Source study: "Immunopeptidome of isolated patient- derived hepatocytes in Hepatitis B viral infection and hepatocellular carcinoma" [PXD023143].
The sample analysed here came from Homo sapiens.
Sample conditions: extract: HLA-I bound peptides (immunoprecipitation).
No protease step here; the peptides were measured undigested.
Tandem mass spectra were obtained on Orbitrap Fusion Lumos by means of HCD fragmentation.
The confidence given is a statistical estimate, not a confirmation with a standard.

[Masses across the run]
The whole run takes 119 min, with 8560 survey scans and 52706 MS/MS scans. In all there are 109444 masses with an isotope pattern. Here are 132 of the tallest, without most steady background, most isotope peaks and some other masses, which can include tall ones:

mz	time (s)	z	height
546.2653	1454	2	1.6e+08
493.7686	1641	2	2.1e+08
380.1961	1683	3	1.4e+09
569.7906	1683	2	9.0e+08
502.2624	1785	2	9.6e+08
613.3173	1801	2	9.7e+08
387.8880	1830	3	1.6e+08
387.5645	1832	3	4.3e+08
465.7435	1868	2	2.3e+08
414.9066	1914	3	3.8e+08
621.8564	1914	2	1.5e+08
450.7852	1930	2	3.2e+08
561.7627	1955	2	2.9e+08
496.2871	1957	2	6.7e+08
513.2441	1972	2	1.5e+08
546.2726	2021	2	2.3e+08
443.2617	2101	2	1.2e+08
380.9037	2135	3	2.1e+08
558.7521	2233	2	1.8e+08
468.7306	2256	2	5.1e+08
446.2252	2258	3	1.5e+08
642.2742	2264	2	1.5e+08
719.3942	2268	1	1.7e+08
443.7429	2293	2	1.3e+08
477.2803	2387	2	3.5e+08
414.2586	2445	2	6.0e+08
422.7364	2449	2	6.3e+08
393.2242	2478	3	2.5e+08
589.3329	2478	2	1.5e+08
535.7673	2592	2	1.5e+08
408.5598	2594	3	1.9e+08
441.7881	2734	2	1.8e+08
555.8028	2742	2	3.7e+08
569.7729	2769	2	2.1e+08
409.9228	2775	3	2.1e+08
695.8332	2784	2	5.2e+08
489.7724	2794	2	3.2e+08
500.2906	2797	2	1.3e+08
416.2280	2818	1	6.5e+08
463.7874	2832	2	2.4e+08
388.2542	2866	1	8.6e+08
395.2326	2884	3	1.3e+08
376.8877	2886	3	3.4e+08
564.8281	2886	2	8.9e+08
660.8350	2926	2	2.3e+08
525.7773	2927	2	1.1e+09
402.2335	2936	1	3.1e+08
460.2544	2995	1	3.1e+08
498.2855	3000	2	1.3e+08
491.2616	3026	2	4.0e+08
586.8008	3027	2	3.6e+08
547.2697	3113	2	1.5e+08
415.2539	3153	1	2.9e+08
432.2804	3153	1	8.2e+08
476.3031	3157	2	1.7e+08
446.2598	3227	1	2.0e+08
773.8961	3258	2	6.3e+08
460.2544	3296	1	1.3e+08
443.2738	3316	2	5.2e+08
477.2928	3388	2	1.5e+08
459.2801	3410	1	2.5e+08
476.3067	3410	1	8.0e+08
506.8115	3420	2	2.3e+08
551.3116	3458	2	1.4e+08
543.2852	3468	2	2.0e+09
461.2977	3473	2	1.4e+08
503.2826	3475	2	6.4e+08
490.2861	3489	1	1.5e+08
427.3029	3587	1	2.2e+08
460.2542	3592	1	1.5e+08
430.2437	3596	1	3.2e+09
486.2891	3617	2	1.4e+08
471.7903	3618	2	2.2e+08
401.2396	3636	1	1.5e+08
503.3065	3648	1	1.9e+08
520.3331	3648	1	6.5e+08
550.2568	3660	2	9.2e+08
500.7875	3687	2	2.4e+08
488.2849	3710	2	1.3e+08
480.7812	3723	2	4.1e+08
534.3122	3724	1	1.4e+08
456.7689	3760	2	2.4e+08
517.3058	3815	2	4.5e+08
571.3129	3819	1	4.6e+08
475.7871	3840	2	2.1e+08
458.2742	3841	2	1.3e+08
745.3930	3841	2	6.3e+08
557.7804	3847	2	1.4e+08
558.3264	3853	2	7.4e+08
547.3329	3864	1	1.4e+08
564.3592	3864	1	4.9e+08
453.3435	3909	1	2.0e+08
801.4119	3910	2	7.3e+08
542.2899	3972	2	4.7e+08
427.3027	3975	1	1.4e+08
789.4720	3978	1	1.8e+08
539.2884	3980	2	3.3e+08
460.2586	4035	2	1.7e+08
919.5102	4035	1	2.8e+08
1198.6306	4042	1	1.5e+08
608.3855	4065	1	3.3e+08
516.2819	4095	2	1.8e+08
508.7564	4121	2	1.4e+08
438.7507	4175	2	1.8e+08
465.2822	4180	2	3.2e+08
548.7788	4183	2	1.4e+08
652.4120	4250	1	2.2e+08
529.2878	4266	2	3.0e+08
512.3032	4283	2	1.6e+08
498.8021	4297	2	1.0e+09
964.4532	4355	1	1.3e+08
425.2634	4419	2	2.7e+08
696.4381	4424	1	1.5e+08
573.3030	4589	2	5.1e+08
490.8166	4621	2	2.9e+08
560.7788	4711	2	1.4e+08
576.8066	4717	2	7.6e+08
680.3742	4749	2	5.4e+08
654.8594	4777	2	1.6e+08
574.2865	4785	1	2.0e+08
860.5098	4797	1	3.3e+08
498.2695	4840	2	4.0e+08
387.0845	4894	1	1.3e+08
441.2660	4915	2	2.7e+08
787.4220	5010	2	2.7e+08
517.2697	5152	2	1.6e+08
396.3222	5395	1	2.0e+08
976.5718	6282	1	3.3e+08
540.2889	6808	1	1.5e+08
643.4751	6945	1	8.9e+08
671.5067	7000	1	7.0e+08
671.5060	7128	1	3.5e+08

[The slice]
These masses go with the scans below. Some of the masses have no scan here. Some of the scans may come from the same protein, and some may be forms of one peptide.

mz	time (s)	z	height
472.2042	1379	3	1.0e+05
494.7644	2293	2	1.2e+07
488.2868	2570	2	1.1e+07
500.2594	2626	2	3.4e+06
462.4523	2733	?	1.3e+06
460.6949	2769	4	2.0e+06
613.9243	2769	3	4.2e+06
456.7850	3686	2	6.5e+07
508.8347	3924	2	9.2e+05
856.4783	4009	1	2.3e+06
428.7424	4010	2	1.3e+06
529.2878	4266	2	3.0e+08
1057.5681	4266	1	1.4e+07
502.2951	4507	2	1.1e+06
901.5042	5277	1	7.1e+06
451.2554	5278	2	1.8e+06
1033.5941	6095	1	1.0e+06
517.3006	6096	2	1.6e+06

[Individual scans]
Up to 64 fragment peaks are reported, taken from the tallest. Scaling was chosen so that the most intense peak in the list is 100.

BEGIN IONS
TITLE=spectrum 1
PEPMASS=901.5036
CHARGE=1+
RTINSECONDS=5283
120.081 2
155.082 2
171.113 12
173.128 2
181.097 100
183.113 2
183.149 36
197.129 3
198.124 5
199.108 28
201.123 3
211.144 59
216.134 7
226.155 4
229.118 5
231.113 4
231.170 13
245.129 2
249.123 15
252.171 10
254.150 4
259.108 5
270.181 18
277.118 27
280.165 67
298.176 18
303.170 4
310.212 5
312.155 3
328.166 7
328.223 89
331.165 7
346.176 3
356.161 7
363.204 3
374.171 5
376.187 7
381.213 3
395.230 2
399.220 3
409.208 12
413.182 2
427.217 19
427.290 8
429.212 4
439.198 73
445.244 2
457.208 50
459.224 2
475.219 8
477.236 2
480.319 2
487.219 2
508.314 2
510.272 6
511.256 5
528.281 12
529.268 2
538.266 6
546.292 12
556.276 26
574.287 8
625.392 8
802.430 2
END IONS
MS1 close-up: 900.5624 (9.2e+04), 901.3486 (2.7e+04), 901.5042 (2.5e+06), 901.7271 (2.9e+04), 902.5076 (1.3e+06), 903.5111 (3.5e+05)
Explained peaks: y2 +LV (231.170), y3 +P (328.223), y4 +V (427.290), y6 +PT (625.392), b2 +EF (277.118), b3 +P (374.171), b4 +T (475.219), b5 +V (574.287), y3-H2O (310.212), b4-H2O (457.208), b5-H2O (556.276), a2 (249.123), a3 (346.176), a5 (546.292), PTV-H2O internal (280.165), PTV internal (298.176), PTVP internal (395.230), FPTV internal (445.244), PTVPL internal (508.314), F immonium (120.081)
Assignment: EFPTVPLV
Est. probability: 0.90
Other possibilities: n/a

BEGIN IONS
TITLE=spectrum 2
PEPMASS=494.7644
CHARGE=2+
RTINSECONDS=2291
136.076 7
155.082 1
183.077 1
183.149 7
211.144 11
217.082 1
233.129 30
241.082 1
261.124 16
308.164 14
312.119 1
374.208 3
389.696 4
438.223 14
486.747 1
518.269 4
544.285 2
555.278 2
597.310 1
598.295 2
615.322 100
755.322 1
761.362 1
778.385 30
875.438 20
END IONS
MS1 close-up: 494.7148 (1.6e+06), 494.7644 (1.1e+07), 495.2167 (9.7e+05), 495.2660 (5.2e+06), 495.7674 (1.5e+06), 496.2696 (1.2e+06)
Explained peaks: y5 (518.269), y6 +P (615.322), y6^2 (308.164), y7 +Y (778.385), y7^2 (389.696), y8 +P (875.438), y8^2 (438.223), b2 +IP (211.144), b3 +Y (374.208), y6-H2O (597.310), y6-NH3 (598.295), y7-NH3 (761.362), a2 (183.149), PG internal (155.082), PY-CO internal (233.129), PY internal (261.124), Y immonium (136.076)
Assignment: IPYPGRTNA
Est. probability: 0.99
Other possibilities: n/a

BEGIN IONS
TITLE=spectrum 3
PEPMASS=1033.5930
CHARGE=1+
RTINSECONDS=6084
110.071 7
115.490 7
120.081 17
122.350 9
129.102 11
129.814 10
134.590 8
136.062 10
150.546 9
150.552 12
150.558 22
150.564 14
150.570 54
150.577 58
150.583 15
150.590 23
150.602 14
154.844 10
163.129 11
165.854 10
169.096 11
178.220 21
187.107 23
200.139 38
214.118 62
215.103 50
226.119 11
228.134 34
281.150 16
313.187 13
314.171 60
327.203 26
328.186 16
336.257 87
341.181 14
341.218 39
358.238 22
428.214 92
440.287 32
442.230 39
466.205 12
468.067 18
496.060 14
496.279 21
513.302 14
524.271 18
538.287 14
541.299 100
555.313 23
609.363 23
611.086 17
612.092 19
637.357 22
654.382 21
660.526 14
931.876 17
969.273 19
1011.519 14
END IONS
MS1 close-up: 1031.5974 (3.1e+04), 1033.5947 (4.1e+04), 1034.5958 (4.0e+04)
Explained peaks: y2 +YV (281.150), b2 +DV (215.103), b3 +V (314.171), b4 +N (428.214), b5 +I (541.299), b6 +L (654.382), b5-NH3 (524.271), b6-NH3 (637.357), a2 (187.107), a5 (513.302), VVN internal (313.187), VNI internal (327.203), NIL internal (341.218), VNIL internal (440.287)
Assignment: DVVNILVYV
Est. probability: 0.95
Other possibilities: n/a

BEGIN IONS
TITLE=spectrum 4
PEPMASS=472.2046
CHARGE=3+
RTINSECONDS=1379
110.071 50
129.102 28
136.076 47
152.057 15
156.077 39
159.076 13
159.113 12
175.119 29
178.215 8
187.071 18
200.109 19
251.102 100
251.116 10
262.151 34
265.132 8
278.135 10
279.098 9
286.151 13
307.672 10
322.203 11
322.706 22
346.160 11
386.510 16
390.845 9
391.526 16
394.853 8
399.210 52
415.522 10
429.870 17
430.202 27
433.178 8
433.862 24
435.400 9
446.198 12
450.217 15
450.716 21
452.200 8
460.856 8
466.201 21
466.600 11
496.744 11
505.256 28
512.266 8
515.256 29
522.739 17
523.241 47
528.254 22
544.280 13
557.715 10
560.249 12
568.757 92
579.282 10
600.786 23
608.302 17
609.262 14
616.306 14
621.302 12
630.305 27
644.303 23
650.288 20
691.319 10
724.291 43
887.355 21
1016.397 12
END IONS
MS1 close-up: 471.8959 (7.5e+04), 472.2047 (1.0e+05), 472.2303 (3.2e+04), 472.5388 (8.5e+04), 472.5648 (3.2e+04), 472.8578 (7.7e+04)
Explained peaks: y1 +R (175.119), y2 +S (262.151), y3 +H (399.210), y3^2 (200.109), y4 +E (528.254), y5 +Y (691.319), y5^2 (346.160), y9^2 (568.757), y10^2 +Y (650.288), y10^3 (433.862), b2 +DY (279.098), b5 +SRS (609.262), b6 +D (724.291), b7 +Y (887.355), b8 +E (1016.397), y9-NH3^2 (560.249), a2 (251.102), precursor-H2O^3 (466.201), SRSD internal (446.198), H immonium (110.071), Y immonium (136.076)
Assignment: DYSRSDYEHSR
Est. probability: 0.99
Other possibilities: n/a

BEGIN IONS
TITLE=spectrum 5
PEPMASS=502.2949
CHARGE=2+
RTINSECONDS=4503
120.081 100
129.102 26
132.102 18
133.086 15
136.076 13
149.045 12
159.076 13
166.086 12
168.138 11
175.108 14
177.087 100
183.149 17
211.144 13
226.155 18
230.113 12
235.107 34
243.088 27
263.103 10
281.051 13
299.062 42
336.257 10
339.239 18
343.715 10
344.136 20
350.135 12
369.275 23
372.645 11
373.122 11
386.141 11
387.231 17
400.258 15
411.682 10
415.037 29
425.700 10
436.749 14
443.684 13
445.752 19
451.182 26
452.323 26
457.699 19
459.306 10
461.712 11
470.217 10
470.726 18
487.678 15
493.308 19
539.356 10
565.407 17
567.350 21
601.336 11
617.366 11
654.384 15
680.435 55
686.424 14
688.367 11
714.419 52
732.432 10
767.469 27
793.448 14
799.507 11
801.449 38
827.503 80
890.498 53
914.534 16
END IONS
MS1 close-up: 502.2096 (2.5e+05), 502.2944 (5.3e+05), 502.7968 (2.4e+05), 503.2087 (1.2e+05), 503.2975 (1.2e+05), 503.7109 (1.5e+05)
Explained peaks: y2 +SA (177.087), y7 (793.448), y8 +P (890.498), y8^2 (445.752), b2 +LP (211.144), b3 +K (339.239), b4 +L (452.323), b5 +I (565.407), b6 +D (680.435), b7 +F (827.503), b8 +S (914.534), y2-H2O (159.076), y8-H2O^2 (436.749), a2 (183.149), a7 (799.507), DFS internal (350.135), PKLID internal (567.350), PKLIDF internal (714.419), F immonium (120.081)
Assignment: LPKLIDFSA
Est. probability: 0.99
Other possibilities: n/a

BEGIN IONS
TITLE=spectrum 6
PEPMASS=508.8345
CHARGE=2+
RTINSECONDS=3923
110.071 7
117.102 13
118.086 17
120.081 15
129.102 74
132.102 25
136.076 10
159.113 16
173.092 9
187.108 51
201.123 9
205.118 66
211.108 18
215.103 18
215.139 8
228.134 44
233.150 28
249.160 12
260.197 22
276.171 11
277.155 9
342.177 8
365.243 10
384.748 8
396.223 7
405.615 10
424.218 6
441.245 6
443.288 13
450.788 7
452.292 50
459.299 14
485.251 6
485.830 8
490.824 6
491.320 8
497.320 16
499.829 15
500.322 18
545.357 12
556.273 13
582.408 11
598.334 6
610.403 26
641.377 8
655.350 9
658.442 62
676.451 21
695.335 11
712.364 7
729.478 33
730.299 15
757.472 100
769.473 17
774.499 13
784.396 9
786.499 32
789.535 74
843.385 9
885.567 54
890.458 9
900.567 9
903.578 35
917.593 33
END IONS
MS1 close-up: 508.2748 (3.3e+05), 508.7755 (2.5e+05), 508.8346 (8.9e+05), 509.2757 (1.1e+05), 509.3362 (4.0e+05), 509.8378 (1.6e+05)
Explained peaks: y1 +I (132.102), y2 +K (260.197), y5 +RIF (676.451), y6 +I (789.535), y7 +Q (917.593), y7^2 (459.299), b2 +VQ (228.134), b4 +IR (497.320), b4^2 (249.160), b5 +I (610.403), b6 +F (757.472), b7 +K (885.567), b7^2 (443.288), y7-NH3 (900.567), y7-NH3^2 (450.788), b2-NH3 (211.108), a5 (582.408), a6 (729.478), precursor-H2O^2 (499.829), precursor-NH3^2 (500.322), FK internal (276.171), RIFK internal (545.357), F immonium (120.081)
Assignment: VQIRIFKI
Est. probability: 0.99
Other possibilities: n/a

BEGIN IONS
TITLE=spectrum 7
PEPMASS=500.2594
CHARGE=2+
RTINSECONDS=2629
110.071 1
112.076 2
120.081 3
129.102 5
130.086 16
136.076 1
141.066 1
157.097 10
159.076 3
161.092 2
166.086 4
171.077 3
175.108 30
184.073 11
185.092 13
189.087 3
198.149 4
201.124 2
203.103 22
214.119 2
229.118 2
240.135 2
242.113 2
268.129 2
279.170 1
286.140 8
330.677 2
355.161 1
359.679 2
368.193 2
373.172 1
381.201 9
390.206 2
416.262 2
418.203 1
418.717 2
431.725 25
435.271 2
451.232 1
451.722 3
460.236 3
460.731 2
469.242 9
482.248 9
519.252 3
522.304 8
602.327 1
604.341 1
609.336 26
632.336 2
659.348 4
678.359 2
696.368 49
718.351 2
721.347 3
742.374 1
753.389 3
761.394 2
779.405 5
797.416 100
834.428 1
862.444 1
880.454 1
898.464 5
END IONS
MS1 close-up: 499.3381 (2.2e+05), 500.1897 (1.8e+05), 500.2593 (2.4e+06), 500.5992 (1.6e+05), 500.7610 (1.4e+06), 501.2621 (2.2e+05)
Explained peaks: y1 +F (166.086), y2 +I (279.170), y3 +R (435.271), y4 +S (522.304), y5 +S (609.336), y6 +S (696.368), y7 +T (797.416), y8 +T (898.464), b2 +TT (203.103), b7 (721.347), b8 +I (834.428), y6-H2O (678.359), y7-H2O (779.405), y7-H2O^2 (390.206), y8-H2O (880.454), b2-H2O (185.092), b3-H2O (286.140), b4-H2O (373.172), a2 (175.108), TS-CO internal (161.092), TS-H2O internal (171.077), TS internal (189.087), SSSR internal (418.203), F immonium (120.081)
Assignment: TTTSSSRIF
Est. probability: 0.99
Other possibilities: n/a

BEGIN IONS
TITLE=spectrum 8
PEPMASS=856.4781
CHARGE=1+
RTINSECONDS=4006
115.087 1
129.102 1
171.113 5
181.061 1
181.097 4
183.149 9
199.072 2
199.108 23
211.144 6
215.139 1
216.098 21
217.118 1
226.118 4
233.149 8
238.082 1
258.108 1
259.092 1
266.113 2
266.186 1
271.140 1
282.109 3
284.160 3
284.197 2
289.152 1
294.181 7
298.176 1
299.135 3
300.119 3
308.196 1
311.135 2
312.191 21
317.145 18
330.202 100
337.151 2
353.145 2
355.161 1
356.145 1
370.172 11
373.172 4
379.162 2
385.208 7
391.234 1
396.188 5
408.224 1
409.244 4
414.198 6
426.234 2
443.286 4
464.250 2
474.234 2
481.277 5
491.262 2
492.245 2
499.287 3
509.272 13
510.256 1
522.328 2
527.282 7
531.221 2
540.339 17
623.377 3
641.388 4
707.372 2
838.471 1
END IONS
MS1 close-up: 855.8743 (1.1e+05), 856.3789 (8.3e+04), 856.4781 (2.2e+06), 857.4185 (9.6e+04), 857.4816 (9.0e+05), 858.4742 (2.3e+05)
Explained peaks: y2 +TI (233.149), y3 +P (330.202), y4 +L (443.286), y5 +P (540.339), y6 +T (641.388), b2 +SQ (216.098), b3 +T (317.145), b4 +P (414.198), b5 +L (527.282), y2-H2O (215.139), y3-H2O (312.191), y5-H2O (522.328), y6-H2O (623.377), b4-H2O (396.188), b5-H2O (509.272), b5-NH3 (510.256), b7-H2O (707.372), a3 (289.152), a5 (499.287), precursor-H2O (838.471), TP-CO internal (171.113), TP-H2O internal (181.097), PL-CO internal (183.149), TP internal (199.108), PL internal (211.144), PLP internal (308.196), TPLP internal (409.244)
Assignment: SQTPLPTI
Est. probability: 0.99
Other possibilities: n/a

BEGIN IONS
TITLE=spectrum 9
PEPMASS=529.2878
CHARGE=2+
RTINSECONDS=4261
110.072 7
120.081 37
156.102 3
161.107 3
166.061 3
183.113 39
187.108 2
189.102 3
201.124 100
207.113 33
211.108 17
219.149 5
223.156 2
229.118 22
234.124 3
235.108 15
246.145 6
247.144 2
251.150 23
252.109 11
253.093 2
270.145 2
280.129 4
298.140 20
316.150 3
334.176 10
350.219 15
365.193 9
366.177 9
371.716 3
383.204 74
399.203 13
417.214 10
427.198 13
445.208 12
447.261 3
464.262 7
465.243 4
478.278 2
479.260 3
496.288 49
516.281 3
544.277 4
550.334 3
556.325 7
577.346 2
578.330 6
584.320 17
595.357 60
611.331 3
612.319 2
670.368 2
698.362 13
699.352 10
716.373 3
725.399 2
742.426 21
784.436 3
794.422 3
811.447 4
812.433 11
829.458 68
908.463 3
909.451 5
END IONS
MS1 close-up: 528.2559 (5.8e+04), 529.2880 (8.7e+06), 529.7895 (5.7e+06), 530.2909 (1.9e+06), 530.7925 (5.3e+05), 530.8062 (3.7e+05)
Explained peaks: y2 +NL (246.145), y3 +H (383.204), y4 +I (496.288), y5 +V (595.357), y6 +F (742.426), y6^2 (371.716), y7 +S (829.458), b2 +EV (229.118), b3 +S (316.150), b7 (812.433), y3-H2O (365.193), y3-NH3 (366.177), y4-H2O (478.278), y4-NH3 (479.260), y5-NH3 (578.330), y6-NH3 (725.399), y7-H2O (811.447), b2-H2O (211.108), b3-H2O (298.140), b4-H2O (445.208), b5-H2O (544.277), b7-H2O (794.422), b8-H2O (908.463), b8-NH3 (909.451), a2 (201.124), a7 (784.436), VS internal (187.108), SF-CO internal (207.113), FV-CO internal (219.149), IH-CO internal (223.156), SF internal (235.108), FV internal (247.144), IH internal (251.150), HN internal (252.109), VSF internal (334.176), VIH internal (350.219), SFVI internal (447.261), VIHN internal (464.262), H immonium (110.072), F immonium (120.081)
Assignment: EVSFVIHNL
Est. probability: 0.99
Other possibilities: n/a

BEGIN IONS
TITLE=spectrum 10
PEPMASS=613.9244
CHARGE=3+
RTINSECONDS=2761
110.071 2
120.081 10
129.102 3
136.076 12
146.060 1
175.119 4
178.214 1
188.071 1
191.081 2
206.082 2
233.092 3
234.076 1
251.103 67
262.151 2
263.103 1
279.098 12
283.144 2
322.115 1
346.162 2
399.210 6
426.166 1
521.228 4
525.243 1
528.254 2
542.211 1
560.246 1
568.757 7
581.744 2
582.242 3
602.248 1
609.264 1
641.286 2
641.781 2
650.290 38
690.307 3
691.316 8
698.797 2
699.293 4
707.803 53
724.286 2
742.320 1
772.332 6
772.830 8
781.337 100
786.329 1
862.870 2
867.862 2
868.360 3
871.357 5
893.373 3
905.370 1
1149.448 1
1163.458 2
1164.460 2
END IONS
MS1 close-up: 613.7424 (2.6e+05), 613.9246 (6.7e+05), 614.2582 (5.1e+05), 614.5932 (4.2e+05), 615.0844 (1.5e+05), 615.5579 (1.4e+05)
Against scan 4, this peptide measures about 425.16 Da heavier. Shared peaks include scan 4's y1, y2, y3, y4, y5, y5^2, y9^2 and y10^2. Shifted by that mass: that scan's b6 to 1149.448 (b9 here).
Explained peaks: y1 +R (175.119), y2 +S (262.151), y3 +H (399.210), y4 +E (528.254), y5 +Y (691.316), y5^2 (346.162), y7 +SD (893.373), y8^2 +R (525.243), y9^2 +S (568.757), y10^2 +Y (650.290), y11^2 +D (707.803), y12^2 +F (781.337), y12^3 (521.228), y13^2 +Y (862.870), b2 +DY (279.098), b3 +F (426.166), b9 (1149.448), y9-NH3^2 (560.246), y10-H2O^2 (641.286), y10-NH3^2 (641.781), y11-H2O^2 (698.797), y11-NH3^2 (699.293), y12-H2O^2 (772.332), y12-NH3^2 (772.830), a2 (251.103), FD internal (263.103), H immonium (110.071), F immonium (120.081), Y immonium (136.076)
Assignment: DYFDYSRSDYEHSR
Est. probability: 0.99
Other possibilities: n/a

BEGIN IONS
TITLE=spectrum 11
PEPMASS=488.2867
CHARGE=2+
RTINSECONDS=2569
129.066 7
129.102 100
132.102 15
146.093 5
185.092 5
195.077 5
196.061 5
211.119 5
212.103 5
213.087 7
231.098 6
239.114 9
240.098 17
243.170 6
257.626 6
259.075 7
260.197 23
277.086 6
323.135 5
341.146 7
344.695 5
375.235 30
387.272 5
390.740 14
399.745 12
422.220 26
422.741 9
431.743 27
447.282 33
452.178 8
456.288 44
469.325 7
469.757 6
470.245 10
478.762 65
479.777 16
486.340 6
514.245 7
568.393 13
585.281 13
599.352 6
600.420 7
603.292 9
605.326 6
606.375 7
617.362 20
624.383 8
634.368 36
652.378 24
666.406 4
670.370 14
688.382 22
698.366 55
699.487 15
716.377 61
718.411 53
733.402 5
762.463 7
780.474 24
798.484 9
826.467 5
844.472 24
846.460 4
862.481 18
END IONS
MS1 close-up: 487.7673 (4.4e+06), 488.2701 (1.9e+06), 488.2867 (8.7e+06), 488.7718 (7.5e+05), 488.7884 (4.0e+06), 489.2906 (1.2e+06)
Explained peaks: y1 +I (132.102), y2 +K (260.197), y5 +RAL (600.420), y6 +V (699.487), b2 +EM[Oxidation] (277.086), b5 +VRA (603.292), b6 +L (716.377), b7 +K (844.472), b7^2 (422.741), y2-NH3 (243.170), b2-CH4SO (213.087), b2-H2O (259.075), b4-H2O (514.245), b4-H2O^2 (257.626), b5-H2O (585.281), b6-CH4SO (652.378), b6-H2O (698.366), b7-CH4SO (780.474), b7-H2O (826.467), a6 (688.382), precursor-CH4SO^2 (456.288), precursor-NH3^2 (479.777), RALK internal (469.325)
Assignment: EM[Oxidation]VRALKI
Est. probability: 0.98
Other possibilities: n/a

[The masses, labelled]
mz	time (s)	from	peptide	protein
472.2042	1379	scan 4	DYSRSDYEHSR	CWC22
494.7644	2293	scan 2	IPYPGRTNA	LYN
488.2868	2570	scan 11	EM[Oxidation]VRALKI	JMJD1C
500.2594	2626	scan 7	TTTSSSRIF	CWC22
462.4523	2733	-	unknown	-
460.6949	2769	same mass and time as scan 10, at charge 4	DYFDYSRSDYEHSR	CWC22
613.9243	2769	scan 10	DYFDYSRSDYEHSR	CWC22
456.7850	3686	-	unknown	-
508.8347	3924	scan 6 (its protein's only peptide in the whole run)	VQIRIFKI	RAB33A (rests on one peptide)
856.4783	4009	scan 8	SQTPLPTI	JMJD1C
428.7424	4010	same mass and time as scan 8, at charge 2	SQTPLPTI	JMJD1C
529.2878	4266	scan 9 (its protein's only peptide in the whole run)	EVSFVIHNL	SEPHS1 (or a close relative) (rests on one peptide)
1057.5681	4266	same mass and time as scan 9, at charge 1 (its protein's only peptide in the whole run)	EVSFVIHNL	SEPHS1 (or a close relative) (rests on one peptide)
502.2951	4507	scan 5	LPKLIDFSA	LYN (or a close relative)
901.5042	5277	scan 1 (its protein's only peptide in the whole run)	EFPTVPLV	UGP2 (rests on one peptide)
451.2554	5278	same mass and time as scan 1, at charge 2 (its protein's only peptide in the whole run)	EFPTVPLV	UGP2 (rests on one peptide)
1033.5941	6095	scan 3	DVVNILVYV	JMJD1C
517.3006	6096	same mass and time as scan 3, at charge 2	DVVNILVYV	JMJD1C

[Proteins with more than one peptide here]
- Scans 2 and 5: 2 peptides of Tyrosine-protein kinase Lyn (LYN, P07948). These scans cover residues 341-349 and 442-450 of its 512 residues. 1 of the peptides could also come from a close relative.
- Scans 3, 8 and 11: 3 peptides of Probable JmjC domain-containing histone demethylation protein 2C (JMJD1C, Q15652). These scans cover residues 770-777, 2341-2349 and 2522-2529 of its 2540 residues.
- Scans 4, 7 and 10: 3 peptides of Pre-mRNA-splicing factor CWC22 homolog (CWC22, Q9HCG8). These scans cover residues 44-57 and 574-582 of its 908 residues.